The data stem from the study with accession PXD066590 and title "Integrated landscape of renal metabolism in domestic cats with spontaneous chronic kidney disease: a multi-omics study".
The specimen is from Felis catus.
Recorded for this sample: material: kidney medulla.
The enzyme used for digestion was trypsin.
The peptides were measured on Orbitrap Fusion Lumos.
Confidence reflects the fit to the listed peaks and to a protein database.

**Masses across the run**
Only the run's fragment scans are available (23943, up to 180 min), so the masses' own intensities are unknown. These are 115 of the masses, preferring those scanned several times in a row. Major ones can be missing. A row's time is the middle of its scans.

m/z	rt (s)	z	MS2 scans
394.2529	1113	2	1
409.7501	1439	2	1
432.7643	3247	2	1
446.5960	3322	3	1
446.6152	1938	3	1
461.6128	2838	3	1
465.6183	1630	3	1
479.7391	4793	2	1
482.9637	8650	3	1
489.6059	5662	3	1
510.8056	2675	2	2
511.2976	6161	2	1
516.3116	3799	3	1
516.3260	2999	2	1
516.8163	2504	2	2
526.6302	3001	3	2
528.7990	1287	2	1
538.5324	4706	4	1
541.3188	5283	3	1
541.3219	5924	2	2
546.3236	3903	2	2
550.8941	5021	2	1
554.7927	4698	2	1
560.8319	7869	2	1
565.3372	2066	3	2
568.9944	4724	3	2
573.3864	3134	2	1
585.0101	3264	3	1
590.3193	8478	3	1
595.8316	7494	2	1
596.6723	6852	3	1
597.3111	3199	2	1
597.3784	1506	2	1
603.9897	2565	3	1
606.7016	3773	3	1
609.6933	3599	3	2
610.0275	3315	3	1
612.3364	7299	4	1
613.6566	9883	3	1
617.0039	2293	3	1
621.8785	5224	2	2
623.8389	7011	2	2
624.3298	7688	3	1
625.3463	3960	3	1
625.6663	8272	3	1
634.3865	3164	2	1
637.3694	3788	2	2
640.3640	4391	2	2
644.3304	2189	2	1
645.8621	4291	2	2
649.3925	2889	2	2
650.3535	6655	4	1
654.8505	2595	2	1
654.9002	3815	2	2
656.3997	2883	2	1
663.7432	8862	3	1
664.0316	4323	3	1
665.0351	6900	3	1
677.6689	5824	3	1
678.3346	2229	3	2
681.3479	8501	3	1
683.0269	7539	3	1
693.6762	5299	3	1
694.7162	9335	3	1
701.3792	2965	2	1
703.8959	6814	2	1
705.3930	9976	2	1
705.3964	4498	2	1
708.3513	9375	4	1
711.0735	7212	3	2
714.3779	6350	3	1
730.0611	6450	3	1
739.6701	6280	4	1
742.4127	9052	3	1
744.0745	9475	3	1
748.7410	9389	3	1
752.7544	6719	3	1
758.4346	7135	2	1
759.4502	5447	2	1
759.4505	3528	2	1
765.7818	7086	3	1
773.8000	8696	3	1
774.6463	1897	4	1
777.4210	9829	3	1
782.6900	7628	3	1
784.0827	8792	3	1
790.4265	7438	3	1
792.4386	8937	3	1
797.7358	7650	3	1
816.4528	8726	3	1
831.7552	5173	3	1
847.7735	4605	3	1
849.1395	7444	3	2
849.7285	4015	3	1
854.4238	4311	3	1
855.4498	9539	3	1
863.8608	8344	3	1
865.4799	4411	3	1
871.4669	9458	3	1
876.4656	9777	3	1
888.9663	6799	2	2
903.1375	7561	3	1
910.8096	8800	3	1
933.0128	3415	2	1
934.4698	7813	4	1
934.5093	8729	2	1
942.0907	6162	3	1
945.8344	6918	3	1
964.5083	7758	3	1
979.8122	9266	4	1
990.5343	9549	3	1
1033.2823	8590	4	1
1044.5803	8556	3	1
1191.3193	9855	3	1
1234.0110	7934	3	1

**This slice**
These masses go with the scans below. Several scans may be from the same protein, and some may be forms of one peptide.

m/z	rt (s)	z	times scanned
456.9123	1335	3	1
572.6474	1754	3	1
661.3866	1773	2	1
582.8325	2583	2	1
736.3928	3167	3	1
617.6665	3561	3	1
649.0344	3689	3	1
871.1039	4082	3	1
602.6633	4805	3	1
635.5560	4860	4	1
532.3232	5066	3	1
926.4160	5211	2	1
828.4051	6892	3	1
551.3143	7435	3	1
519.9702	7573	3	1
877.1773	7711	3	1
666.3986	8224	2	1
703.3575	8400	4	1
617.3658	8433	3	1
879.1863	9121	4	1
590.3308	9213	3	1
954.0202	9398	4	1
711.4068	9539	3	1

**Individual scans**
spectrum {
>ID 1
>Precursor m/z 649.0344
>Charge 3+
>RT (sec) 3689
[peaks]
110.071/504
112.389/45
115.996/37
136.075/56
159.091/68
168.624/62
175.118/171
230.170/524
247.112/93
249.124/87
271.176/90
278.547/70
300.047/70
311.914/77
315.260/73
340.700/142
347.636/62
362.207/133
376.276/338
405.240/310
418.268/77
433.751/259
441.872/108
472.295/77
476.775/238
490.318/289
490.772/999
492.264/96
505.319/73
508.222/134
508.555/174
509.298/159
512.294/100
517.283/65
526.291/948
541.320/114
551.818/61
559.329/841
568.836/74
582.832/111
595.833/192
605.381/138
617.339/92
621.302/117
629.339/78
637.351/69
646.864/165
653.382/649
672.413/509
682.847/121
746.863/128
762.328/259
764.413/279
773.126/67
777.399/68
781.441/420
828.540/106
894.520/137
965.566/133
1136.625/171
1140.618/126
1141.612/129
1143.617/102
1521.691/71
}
Ion assignments:
110.07	imm. H
136.08	imm. Y
230.17	cleaved tag
315.26	a1
376.28	y1
405.24	b5^2
433.75	b6^2
490.32	y2
490.77	b7^2
517.28	b8-H2O^2
526.29	b8^2
541.32	b3-H2O
559.33	b3
582.83	b9^2
637.35	y9^2
646.86	b10^2
653.38	y3
672.41	b4
764.41	y4-NH3
781.44	y4
894.52	y5
965.57	y6
1136.63	y8
Match: [+229.1629]-LTDIHGNALQYNK[+229.1629]
Chance of being right: 99%

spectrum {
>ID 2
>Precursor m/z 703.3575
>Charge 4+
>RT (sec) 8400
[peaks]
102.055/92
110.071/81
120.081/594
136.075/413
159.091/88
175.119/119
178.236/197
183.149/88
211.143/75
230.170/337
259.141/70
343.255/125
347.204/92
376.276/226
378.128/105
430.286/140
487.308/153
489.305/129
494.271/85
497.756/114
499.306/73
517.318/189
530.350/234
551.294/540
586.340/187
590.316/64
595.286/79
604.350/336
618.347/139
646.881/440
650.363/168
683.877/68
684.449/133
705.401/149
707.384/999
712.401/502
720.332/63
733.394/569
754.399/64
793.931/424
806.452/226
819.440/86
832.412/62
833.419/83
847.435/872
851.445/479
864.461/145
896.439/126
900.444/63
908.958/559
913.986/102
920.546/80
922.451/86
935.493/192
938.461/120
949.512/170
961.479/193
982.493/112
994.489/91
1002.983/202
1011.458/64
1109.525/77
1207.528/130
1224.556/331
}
Ion assignments:
102.06	imm. E
120.08	imm. F
136.08	imm. Y
175.12	y1
230.17	cleaved tag
259.14	y2-NH3
343.26	b1
347.20	y3
378.13	FDD internal
430.29	b2
487.31	K[+229.1629]E internal
489.31	MK[+229.1629] internal
494.27	y4
499.31	b3-H2O
517.32	b3
551.29	y5
586.34	b4-H2O
604.35	b4
618.35	MK[+229.1629]E internal
646.88	y10^2
650.36	y6
705.40	a5
707.38	y7
712.40	y11^2
733.39	b5
793.93	y12^2
806.45	y8
819.44	a6
847.44	b6
851.45	y13^2
900.44	y14-NH3^2
908.96	y14^2
935.49	y9
938.46	b12^2
982.49	y15^2
1002.98	b13^2
1109.53	b8
1207.53	b9-NH3
1224.56	b9
Match: [+229.1629]-LSSSENFDDYMK[+229.1629]EVGVGFATR
Chance of being right: 99%

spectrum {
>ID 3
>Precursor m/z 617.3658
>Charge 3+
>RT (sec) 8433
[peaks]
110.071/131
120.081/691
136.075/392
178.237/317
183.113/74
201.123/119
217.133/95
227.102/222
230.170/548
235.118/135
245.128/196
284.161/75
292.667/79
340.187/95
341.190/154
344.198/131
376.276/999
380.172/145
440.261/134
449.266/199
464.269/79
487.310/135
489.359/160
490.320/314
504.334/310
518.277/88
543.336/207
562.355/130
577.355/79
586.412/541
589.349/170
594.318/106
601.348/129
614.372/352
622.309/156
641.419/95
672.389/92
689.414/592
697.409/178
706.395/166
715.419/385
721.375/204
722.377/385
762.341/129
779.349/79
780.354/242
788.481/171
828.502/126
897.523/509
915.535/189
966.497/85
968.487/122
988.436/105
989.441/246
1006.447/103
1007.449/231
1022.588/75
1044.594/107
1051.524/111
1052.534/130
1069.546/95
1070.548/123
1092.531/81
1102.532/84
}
Ion assignments:
120.08	imm. F
230.17	cleaved tag
376.28	y1
490.32	y2
543.34	b3
601.35	y3-NH3
614.37	b4
672.39	y4-NH3
689.41	y4
697.41	b5-H2O
715.42	b5
788.48	y5
828.50	b6
897.52	b7-H2O
915.54	b7
1022.59	y7
1044.59	b8-H2O
Match: [+229.1629]-ALEATLSFVAQNK[+229.1629]
Chance of being right: 99%

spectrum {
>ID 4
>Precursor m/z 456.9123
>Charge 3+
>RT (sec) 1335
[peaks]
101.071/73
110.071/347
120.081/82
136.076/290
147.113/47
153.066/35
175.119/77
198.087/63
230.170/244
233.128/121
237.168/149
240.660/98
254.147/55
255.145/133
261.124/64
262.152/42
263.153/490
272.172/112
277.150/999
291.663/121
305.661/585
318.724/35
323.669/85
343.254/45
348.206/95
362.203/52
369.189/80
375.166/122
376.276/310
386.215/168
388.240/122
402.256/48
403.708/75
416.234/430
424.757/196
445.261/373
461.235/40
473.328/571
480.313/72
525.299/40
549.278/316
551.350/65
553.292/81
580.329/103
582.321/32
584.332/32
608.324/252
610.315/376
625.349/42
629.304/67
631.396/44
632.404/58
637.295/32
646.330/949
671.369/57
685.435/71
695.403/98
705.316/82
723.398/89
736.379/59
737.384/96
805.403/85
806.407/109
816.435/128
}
Ion assignments:
110.07	imm. H
136.08	imm. Y
175.12	y1
230.17	cleaved tag
233.13	PY-CO internal
255.15	y2-NH3
261.12	PY internal
272.17	y2
277.15	b3^2
305.66	b4^2
323.67	y5^2
362.20	b5^2
369.19	y3-NH3
375.17	PYN internal
386.22	y3
388.24	a2
416.23	b2
525.30	a3
549.28	y4
553.29	b3
582.32	a4
610.32	b4
629.30	y5-NH3
646.33	y5
695.40	a5
723.40	b5
816.44	y7
Match: [+229.1629]-GEHGLPYNPR
Chance of being right: 99%

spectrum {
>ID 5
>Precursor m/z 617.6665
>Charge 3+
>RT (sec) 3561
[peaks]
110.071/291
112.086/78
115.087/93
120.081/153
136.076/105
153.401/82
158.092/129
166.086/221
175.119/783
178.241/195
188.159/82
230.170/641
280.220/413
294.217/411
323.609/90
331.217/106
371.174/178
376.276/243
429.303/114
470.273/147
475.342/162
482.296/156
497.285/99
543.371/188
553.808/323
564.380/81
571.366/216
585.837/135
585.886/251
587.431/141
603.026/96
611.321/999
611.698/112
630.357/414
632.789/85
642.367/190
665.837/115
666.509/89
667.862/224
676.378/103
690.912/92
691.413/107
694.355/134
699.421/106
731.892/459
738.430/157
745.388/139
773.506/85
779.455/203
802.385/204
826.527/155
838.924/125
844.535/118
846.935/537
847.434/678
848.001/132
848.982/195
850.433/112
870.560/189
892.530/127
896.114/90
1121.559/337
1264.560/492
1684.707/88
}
Ion assignments:
112.09	imm. R-NH3
120.08	imm. F
158.09	y1-NH3
175.12	y1
230.17	cleaved tag
294.22	b1^2
553.81	b5^2
587.43	b1
611.32	b6^2
630.36	y5
632.79	y10^2
667.86	b7^2
731.89	b8^2
745.39	y6
1264.56	y10
Match: [+229.1629]-K[+229.1629]PC[+57.0215]FDDLQVDR
Chance of being right: 99%
Likely also present: [+229.1629]-TIVITSHPGQIVK[+229.1629], charge 3, m/z 617.72; its peaks: y1 376.28, y2 475.34, b3 543.37, y5 773.51, b6 844.54, y6 870.56

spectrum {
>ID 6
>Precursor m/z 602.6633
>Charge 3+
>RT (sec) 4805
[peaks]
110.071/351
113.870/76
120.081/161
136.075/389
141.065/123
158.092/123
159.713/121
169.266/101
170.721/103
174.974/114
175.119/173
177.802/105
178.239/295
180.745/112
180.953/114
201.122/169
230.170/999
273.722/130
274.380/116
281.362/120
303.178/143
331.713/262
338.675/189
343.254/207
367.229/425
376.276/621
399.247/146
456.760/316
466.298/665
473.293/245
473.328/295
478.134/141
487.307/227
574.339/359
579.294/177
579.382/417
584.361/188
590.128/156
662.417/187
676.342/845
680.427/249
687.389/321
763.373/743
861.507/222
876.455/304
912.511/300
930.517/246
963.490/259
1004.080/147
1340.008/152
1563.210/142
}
Ion assignments:
110.07	imm. H
120.08	imm. F
136.08	imm. Y
158.09	y1-NH3
175.12	y1
201.12	SL internal
230.17	cleaved tag
303.18	y2
331.71	b4-H2O^2
338.68	y5^2
367.23	b1
456.76	b6-H2O^2
466.30	b2
579.29	y4
579.38	b3
662.42	b4-H2O
676.34	y5
680.43	b4
763.37	y6
876.46	y7
912.51	b6-H2O
930.52	b6
963.49	y8
Match: [+229.1629]-HVITYSLSPFEQR
Chance of being right: 99%

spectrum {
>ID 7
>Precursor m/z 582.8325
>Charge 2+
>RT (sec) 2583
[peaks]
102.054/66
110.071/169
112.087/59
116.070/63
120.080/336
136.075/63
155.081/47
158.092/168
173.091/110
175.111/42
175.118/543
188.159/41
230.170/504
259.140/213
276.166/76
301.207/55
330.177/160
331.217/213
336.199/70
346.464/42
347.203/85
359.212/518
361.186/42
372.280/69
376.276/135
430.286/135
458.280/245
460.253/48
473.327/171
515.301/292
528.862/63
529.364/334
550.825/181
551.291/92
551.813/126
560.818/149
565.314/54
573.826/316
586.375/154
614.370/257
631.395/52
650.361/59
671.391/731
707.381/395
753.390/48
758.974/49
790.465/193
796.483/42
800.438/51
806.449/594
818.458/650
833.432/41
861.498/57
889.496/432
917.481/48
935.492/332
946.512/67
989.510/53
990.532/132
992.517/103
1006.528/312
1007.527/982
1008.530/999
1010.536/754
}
Compared with scan 2, this peptide measures about 1645.75 Da lighter. Recurring here: scan 2's y1, y3, y5, y6, y7 and y8.
Ion assignments:
102.05	imm. E
112.09	imm. R-NH3
120.08	imm. F
155.08	AT-H2O internal
158.09	y1-NH3
173.09	AT internal
175.12	y1
230.17	cleaved tag
259.14	y2-NH3
276.17	y2
330.18	y3-NH3
331.22	a1
347.20	y3
359.21	b1
361.19	GVGF internal
430.29	a2
458.28	b2
515.30	b3
551.29	y5
573.83	p-H2O^2
586.38	a4
614.37	b4
650.36	y6
671.39	b5
707.38	y7
790.47	a6
806.45	y8
818.46	b6
861.50	a7
889.50	b7
Match: [+229.1629]-EVGVGFATR
Chance of being right: 99%

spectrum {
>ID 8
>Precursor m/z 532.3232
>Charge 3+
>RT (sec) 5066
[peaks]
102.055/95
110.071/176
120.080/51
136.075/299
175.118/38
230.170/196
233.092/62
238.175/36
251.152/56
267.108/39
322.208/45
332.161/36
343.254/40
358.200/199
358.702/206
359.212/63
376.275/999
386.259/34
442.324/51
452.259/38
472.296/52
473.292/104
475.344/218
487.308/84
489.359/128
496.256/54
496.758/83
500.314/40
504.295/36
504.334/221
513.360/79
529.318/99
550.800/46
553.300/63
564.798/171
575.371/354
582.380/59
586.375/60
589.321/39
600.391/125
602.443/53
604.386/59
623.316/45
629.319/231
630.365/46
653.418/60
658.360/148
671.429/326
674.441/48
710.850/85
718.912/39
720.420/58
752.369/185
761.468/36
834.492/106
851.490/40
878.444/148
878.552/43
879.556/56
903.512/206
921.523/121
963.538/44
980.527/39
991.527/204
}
Ion assignments:
136.08	imm. Y
230.17	cleaved tag
343.25	b1
376.28	y1
442.32	b2
487.31	y2-NH3
504.33	y2
513.36	b3
575.37	y3
582.38	b4-H2O
600.39	b4
653.42	b5-H2O
671.43	b5
674.44	y4
761.47	y5
834.49	b6
903.51	b7-H2O
921.52	b7
Match: [+229.1629]-LVASAYSVAQK[+229.1629]
Chance of being right: 99%

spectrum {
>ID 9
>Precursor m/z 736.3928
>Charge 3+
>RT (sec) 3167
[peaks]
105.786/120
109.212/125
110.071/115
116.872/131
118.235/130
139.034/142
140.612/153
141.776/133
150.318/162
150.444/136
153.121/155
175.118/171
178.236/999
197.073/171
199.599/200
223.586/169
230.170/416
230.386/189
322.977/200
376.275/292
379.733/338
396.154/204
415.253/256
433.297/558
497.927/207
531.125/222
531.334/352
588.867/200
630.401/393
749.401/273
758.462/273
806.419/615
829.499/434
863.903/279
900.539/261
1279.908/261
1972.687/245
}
Ion assignments:
230.17	cleaved tag
376.28	y1
433.30	y2
531.33	b3
630.40	b4
749.40	y6
758.46	b5
806.42	y7
829.50	b6
900.54	b7
Match: [+229.1629]-TSIVQAATGGGTGAGGGSN[+0.9840]GK[+229.1629]
Chance of being right: 90%

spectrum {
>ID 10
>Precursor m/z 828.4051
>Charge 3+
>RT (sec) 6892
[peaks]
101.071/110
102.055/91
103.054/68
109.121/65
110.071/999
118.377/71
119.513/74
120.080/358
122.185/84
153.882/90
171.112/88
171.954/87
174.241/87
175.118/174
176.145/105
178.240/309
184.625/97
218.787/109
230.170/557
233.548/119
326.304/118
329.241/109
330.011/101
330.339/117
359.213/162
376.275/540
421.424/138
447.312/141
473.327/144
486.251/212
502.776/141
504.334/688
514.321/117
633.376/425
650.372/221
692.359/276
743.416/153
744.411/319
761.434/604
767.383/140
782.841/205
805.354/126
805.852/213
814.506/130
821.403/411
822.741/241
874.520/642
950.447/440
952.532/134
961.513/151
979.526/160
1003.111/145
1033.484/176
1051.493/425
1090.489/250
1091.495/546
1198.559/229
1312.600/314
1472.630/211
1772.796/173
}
Ion assignments:
101.07	imm. Q
102.06	imm. E
110.07	imm. H
120.08	imm. F
230.17	cleaved tag
359.21	b1
376.28	y1
447.31	y2
504.33	y3
633.38	y4
692.36	b3
743.42	y5-H2O
744.41	y5-NH3
761.43	y5
767.38	y11^2
805.35	b10^2
805.85	b10^2 13C
821.40	b4
874.52	y6
950.45	b5
1033.48	b6-H2O
1051.49	b6
1198.56	b7
1312.60	b8
1472.63	b9
Match: [+229.1629]-EFWEETFNC[+57.0215]HLQEGAK[+229.1629]
Chance of being right: 99%

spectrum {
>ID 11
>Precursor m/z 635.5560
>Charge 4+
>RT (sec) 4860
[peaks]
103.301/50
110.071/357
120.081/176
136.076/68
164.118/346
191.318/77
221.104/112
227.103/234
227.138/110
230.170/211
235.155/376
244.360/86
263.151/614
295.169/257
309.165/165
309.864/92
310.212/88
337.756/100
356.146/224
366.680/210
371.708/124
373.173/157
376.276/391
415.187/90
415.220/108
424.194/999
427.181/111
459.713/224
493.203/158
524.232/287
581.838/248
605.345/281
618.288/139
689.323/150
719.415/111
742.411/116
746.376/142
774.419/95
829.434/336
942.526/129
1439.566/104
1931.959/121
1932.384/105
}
Ion assignments:
110.07	imm. H
120.08	imm. F
136.08	imm. Y
230.17	cleaved tag
309.17	b3^2
366.68	b4^2
371.71	y4^2
376.28	y1
415.19	b5-H2O^2
415.22	y5^2
424.19	b5^2
459.71	b6^2
524.23	b7^2
605.35	y3
742.41	y4
746.38	y10^2
829.43	y5
942.53	y6
Match: [+229.1629]-YSHDDAEFC[+57.0215]ELLSHNDK[+229.1629] picked at isotope +1
Chance of being right: 99%

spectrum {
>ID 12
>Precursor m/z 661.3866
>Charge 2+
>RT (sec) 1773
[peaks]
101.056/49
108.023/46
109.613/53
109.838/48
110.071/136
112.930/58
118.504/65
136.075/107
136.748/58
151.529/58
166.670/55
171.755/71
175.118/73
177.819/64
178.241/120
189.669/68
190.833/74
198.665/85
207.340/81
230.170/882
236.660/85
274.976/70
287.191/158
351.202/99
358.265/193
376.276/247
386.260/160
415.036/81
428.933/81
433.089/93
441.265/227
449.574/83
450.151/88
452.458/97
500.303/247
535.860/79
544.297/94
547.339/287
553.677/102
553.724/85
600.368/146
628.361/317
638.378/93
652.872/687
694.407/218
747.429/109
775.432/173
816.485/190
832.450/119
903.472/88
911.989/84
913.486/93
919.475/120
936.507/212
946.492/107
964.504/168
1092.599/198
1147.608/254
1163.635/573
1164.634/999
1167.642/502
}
Ion assignments:
230.17	cleaved tag
287.19	b1
358.27	a2
376.28	y1
386.26	b2
500.30	b3
547.34	y3
600.37	a4
628.36	b4
652.87	p-NH3^2
694.41	y4
747.43	a5
775.43	b5
832.45	b6
919.48	y6-NH3
936.51	y6
946.49	b7
Match: [+229.1629]-GVNQFGNK[+229.1629]
Chance of being right: 99%

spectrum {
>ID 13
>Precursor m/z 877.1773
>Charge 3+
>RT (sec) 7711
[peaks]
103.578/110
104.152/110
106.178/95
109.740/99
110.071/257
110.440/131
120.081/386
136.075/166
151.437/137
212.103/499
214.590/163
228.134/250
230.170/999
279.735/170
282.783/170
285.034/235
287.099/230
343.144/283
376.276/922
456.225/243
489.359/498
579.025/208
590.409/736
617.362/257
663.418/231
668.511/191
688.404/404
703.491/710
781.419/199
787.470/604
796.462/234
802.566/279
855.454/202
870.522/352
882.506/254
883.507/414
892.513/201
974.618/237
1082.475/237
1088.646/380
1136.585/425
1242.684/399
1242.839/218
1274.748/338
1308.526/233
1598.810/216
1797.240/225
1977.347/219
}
Ion assignments:
228.13	b3
230.17	cleaved tag
287.10	NGD internal
343.14	PNM internal
376.28	y1
456.23	PNMI internal
489.36	y2
590.41	y3
617.36	GMAK[+229.1629] internal
703.49	y4
787.47	b6
802.57	y5
974.62	y7
1088.65	y8
1242.68	b10
1274.75	y10
Match: VAGMAK[+229.1629]PNMIISVNGDVITIK[+229.1629]
Chance of being right: 99%

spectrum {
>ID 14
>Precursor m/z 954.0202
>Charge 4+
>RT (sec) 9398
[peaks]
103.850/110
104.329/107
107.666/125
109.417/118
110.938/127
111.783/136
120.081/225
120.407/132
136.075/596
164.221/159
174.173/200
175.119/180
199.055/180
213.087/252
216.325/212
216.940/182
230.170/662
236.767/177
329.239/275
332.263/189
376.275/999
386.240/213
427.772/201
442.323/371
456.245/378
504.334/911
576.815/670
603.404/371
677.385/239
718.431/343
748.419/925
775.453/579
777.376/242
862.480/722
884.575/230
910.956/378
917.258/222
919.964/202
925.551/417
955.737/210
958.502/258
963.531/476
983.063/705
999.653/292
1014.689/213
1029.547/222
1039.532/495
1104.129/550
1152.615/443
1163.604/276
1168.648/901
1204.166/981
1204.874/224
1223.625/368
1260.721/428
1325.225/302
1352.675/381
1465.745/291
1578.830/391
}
Ion assignments:
120.08	imm. F
136.08	imm. Y
230.17	cleaved tag
376.28	y1
504.33	y2
603.40	y3
677.39	b4
718.43	y4
748.42	b5
775.45	y5
862.48	y6
925.55	b12^2
963.53	y7
983.06	b13^2
1039.53	b7
1104.13	b15^2
1152.62	b8
1163.60	y9
1168.65	b16^2
1204.17	b17^2
1260.72	b18^2
1325.23	b19^2
Match: [+229.1629]-ATFQAYQILINK[+229.1629]DIEEAIEAETSGDVQK[+229.1629] picked at isotope +1
Chance of being right: 99%

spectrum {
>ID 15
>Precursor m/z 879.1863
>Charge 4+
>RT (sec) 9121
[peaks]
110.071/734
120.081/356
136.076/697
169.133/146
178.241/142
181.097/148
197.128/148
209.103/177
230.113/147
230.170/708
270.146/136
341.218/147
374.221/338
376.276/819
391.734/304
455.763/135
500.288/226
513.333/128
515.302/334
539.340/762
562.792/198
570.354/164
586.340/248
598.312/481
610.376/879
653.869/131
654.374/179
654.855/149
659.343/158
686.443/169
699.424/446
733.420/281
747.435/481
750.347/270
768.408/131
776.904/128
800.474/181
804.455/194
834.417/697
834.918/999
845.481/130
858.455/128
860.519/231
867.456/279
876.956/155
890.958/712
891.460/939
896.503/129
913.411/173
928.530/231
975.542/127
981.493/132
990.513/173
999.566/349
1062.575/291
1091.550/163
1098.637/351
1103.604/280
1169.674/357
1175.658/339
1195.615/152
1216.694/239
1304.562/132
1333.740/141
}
Ion assignments:
110.07	imm. H
120.08	imm. F
136.08	imm. Y
230.17	cleaved tag
376.28	y1
513.33	y2
570.35	y3
733.42	y4
750.35	b4
804.46	y5
913.41	b5
1103.60	y8
1216.69	y9
Match: [+229.1629]-MTQC[+57.0215]YFEGGYQETPVYLLGELAYGHK[+229.1629] picked at isotope +1
Chance of being right: 85%
Runners-up: another sequence or form, probability 15%

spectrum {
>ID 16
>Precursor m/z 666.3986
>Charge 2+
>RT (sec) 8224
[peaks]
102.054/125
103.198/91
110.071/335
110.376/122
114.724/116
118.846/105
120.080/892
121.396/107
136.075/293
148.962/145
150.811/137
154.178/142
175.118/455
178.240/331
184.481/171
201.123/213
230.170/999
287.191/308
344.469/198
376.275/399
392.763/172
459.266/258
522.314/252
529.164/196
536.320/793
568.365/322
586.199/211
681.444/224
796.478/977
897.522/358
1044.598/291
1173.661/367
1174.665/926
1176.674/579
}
Ion assignments:
120.08	imm. F
175.12	y1
230.17	cleaved tag
287.19	b1
536.32	y4
568.37	b4
681.44	b5
796.48	b6
897.52	b7
1044.60	b8
Match: [+229.1629]-GPLALDTFLR
Chance of being right: 99%

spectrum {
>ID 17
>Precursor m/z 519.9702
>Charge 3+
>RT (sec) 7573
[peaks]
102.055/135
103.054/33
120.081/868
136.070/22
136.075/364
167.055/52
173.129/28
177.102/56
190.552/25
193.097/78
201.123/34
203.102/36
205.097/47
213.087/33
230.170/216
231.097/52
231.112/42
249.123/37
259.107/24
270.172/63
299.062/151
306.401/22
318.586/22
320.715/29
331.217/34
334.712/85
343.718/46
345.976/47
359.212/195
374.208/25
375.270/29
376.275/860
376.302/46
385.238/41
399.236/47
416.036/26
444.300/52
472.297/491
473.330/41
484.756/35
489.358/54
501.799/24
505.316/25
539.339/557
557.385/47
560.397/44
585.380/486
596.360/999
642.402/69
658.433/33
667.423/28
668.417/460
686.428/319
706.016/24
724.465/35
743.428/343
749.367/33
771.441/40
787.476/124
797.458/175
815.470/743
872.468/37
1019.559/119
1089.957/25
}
Ion assignments:
102.06	imm. E
120.08	imm. F
136.08	imm. Y
177.10	FG-CO internal
203.10	TE-CO internal
205.10	FG internal
213.09	TE-H2O internal
230.17	cleaved tag
231.10	TE internal
270.17	y2^2
331.22	a1
359.21	b1
376.28	y1
444.30	a2
472.30	b2
539.34	y2
557.39	a3
585.38	b3
596.36	y3
658.43	a4
668.42	b4-H2O
686.43	b4
743.43	y4
787.48	a5
797.46	b5-H2O
815.47	b5
872.47	y5
1019.56	b7
Match: [+229.1629]-ELLTEFGYK[+229.1629]
Chance of being right: 99%

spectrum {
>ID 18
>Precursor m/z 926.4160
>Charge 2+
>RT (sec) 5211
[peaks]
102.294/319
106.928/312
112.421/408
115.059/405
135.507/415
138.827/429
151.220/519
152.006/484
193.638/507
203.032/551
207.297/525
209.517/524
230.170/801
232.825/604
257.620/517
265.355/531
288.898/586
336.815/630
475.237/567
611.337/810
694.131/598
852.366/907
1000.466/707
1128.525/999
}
Ion assignments:
230.17	cleaved tag
611.34	b3
852.37	y7
1000.47	b6
1128.53	b8
Match: [+229.1629]-AFYMEEGAPYC[+57.0215]ER
Chance of being right: 90%

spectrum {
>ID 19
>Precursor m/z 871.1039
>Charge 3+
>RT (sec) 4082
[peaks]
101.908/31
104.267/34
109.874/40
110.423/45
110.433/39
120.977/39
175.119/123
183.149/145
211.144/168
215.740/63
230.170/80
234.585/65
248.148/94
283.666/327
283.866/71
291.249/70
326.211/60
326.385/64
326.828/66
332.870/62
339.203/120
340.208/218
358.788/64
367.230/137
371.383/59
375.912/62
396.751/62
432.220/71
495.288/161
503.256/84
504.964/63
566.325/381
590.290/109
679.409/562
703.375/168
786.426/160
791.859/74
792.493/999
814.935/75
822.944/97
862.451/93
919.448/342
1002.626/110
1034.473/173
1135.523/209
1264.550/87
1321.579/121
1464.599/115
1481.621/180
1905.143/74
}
Ion assignments:
175.12	y1
183.15	LP-CO internal
211.14	LP internal
230.17	cleaved tag
248.15	b2^2
283.67	b3^2
339.20	PLQ internal
340.21	b4^2
367.23	b1
396.75	b5^2
432.22	y3
495.29	b2
503.26	y4
566.33	b3
590.29	y5
679.41	b4
703.38	y6
792.49	b5
919.45	y8
1002.63	b7
1034.47	y9
1135.52	y10
1321.58	y12
1464.60	y13-NH3
1481.62	y13
Match: [+229.1629]-HQALLPLQC[+57.0215]GETDSELSAQER
Chance of being right: 99%

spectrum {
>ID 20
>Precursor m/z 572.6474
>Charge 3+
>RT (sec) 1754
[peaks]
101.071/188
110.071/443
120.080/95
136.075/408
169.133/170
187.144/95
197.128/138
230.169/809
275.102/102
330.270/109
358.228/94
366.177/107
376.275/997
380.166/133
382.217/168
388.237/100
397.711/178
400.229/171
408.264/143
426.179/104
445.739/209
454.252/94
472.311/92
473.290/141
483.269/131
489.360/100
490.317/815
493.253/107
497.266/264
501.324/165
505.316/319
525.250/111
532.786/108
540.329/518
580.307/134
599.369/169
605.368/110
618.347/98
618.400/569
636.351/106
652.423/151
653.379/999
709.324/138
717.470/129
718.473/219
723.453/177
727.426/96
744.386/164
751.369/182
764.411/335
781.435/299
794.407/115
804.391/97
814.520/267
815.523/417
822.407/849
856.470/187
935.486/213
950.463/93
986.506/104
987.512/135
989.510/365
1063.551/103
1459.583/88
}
Relative to scan 1, the neutral mass is about 229.16 Da lighter. Shared peaks include that scan's y1, y2, y3 and y4.
Ion assignments:
101.07	imm. Q
110.07	imm. H
136.08	imm. Y
187.14	a2
197.13	b2-H2O
230.17	cleaved tag
366.18	DIH internal
376.28	y1
380.17	HGNA internal
473.29	y2-NH3
490.32	y2
580.31	b5
636.35	y3-NH3
653.38	y3
751.37	b7
764.41	y4-NH3
781.44	y4
794.41	a8
804.39	b8-H2O
822.41	b8
935.49	b9
1063.55	b10
Match: LTDIHGNALQYNK[+229.1629]
Chance of being right: 99%

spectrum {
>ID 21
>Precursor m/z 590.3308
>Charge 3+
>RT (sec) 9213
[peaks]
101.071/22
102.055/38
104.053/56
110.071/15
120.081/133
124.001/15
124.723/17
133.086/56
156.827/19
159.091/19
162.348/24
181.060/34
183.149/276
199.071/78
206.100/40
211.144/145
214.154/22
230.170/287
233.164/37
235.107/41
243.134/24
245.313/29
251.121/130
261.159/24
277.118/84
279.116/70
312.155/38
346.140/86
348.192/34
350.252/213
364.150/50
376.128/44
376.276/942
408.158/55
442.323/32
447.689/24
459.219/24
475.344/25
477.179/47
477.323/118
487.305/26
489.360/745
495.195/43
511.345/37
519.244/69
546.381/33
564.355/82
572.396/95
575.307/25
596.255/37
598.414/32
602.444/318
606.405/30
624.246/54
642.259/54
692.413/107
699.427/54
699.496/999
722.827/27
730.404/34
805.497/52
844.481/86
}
Ion assignments:
102.06	imm. E
104.05	imm. M
120.08	imm. F
183.15	PL-CO internal
211.14	PL internal
230.17	cleaved tag
233.16	FI-CO internal
235.11	SF internal
243.13	IE internal
251.12	a2
261.16	FI internal
277.12	FE internal
279.12	b2
346.14	FES-H2O internal
348.19	SFI internal
350.25	y4^2
364.15	FES internal
376.28	y1
408.16	b3
477.18	b4-H2O
489.36	y2
495.20	b4
602.44	y3
624.25	b5-H2O
642.26	b5
699.50	y4
Match: MFESFIESVPLLK[+229.1629]
Chance of being right: 99%

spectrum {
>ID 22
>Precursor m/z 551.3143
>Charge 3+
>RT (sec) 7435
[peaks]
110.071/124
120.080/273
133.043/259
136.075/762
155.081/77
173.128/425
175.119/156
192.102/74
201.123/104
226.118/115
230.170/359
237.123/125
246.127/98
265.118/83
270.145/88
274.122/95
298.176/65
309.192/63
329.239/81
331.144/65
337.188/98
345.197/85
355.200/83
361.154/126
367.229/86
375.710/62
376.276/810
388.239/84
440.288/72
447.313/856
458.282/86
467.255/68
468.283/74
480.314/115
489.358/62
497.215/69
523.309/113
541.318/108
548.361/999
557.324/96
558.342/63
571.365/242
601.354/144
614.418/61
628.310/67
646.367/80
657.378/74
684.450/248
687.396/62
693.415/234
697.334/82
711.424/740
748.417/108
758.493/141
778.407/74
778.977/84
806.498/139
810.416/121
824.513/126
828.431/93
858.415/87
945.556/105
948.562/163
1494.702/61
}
Ion assignments:
133.04	imm. C(cam)
136.08	imm. Y
155.08	GP internal
173.13	a2
201.12	b2
230.17	cleaved tag
237.12	YT-CO internal
246.13	LC[+57.0215]-CO internal
265.12	YT internal
274.12	LC[+57.0215] internal
298.18	PSL internal
331.14	C[+57.0215]LG internal
355.20	LGPS internal
361.15	b3
376.28	y1
447.31	y2
548.36	y3
628.31	b6
693.42	y4-H2O
697.33	b7-H2O
711.42	y4
806.50	y5-H2O
810.42	b8-H2O
824.51	y5
828.43	b8
Match: SLC[+57.0215]LGPSLIYTAK[+229.1629]
Chance of being right: 99%

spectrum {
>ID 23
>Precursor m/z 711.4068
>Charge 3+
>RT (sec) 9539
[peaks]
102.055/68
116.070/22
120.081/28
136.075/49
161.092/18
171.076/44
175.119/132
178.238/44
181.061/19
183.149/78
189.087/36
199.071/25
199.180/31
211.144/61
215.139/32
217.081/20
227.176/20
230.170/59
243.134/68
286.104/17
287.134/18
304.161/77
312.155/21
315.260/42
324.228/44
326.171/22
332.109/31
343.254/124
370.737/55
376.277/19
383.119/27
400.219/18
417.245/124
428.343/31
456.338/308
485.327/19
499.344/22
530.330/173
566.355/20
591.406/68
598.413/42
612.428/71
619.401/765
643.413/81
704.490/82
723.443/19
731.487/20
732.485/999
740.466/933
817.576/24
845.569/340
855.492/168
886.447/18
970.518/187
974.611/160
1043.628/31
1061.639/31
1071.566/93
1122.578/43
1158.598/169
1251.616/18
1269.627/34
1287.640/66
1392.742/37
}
Ion assignments:
102.06	imm. E
136.08	imm. Y
161.09	ST-CO internal
171.08	ST-H2O internal
175.12	y1
183.15	PI-CO internal
189.09	ST internal
199.07	ES-H2O internal
199.18	LL-CO internal
211.14	PI internal
215.14	LE-CO internal
217.08	ES internal
227.18	LL internal
230.17	cleaved tag
243.13	LE internal
287.13	y2-NH3
304.16	y2
315.26	a1
324.23	PII internal
326.17	DPI internal
332.11	TDD internal
343.25	b1
370.74	y6^2
400.22	y3-NH3
417.25	y3
428.34	a2
456.34	b2
530.33	y4
566.36	PIIIE internal
591.41	a3
619.40	b3
643.41	y5
704.49	a4
723.44	y6-NH3
732.49	b4
740.47	y6
817.58	a5
845.57	b5
855.49	y7
970.52	y8
974.61	b6
1043.63	b7-H2O
1061.64	b7
1071.57	y9
1158.60	y10
1269.63	y11-H2O
1287.64	y11
1392.74	b10
Match: [+229.1629]-LLYLLESTDDPIIIER
Chance of being right: 99%

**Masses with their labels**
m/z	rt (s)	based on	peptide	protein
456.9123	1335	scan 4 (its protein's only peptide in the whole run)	[+229.1629]-GEHGLPYNPR	GGACT (rests on one peptide)
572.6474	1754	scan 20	LTDIHGNALQYNK[+229.1629]	BPNT1
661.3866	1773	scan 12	[+229.1629]-GVNQFGNK[+229.1629]	NUDT21
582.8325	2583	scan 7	[+229.1629]-EVGVGFATR	FABP4
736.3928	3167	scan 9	[+229.1629]-TSIVQAATGGGTGAGGGSN[+0.9840]GK[+229.1629]	PDLIM7
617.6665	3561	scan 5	[+229.1629]-K[+229.1629]PC[+57.0215]FDDLQVDR	Albumin domain-containing protein (A0ABI7XF01)
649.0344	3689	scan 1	[+229.1629]-LTDIHGNALQYNK[+229.1629]	BPNT1
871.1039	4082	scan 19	[+229.1629]-HQALLPLQC[+57.0215]GETDSELSAQER	CASR
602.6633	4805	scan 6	[+229.1629]-HVITYSLSPFEQR	UQCRQ
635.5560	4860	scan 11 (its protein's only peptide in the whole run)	[+229.1629]-YSHDDAEFC[+57.0215]ELLSHNDK[+229.1629] picked at isotope +1	CYP1B1 (rests on one peptide)
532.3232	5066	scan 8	[+229.1629]-LVASAYSVAQK[+229.1629]	BPNT1
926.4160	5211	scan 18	[+229.1629]-AFYMEEGAPYC[+57.0215]ER	PDLIM7
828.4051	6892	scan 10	[+229.1629]-EFWEETFNC[+57.0215]HLQEGAK[+229.1629]	CASR
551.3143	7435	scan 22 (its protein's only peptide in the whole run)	SLC[+57.0215]LGPSLIYTAK[+229.1629]	SDHC (rests on one peptide)
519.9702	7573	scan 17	[+229.1629]-ELLTEFGYK[+229.1629]	TUFM
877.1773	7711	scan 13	VAGMAK[+229.1629]PNMIISVNGDVITIK[+229.1629]	FABP4
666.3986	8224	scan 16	[+229.1629]-GPLALDTFLR	CASR
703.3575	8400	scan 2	[+229.1629]-LSSSENFDDYMK[+229.1629]EVGVGFATR	FABP4
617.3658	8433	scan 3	[+229.1629]-ALEATLSFVAQNK[+229.1629]	CASR
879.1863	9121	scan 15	[+229.1629]-MTQC[+57.0215]YFEGGYQETPVYLLGELAYGHK[+229.1629] picked at isotope +1	OPLAH
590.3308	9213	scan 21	MFESFIESVPLLK[+229.1629]	PRKAR2A
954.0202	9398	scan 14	[+229.1629]-ATFQAYQILINK[+229.1629]DIEEAIEAETSGDVQK[+229.1629] picked at isotope +1	ANXA13
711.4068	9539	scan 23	[+229.1629]-LLYLLESTDDPIIIER	LYPLA2

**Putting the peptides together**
- Scans 1, 8 and 20: 2 peptides of 3'(2'),5'-bisphosphate nucleotidase 1 (BPNT1, A0ABI7W311). These scans cover residues 11-21 and 262-274 of its 308 residues.
- Scans 2, 7 and 13: 3 peptides of Cytosolic fatty-acid binding proteins domain-containing protein (FABP4, A0ABI7W7X0). These scans cover residues 11-31 and 33-53 of its 132 residues.
- Scans 3, 10, 16 and 19: 4 peptides of Extracellular calcium-sensing receptor (CASR, A0ABI7YY68). These scans cover residues 107-119, 350-375 and 1013-1033 of its 1081 residues.
- Scans 9 and 18: 2 peptides of PDZ and LIM domain protein 7 (PDLIM7, A0ABI7Y8F4). These scans cover residues 225-245 and 345-357 of its 424 residues.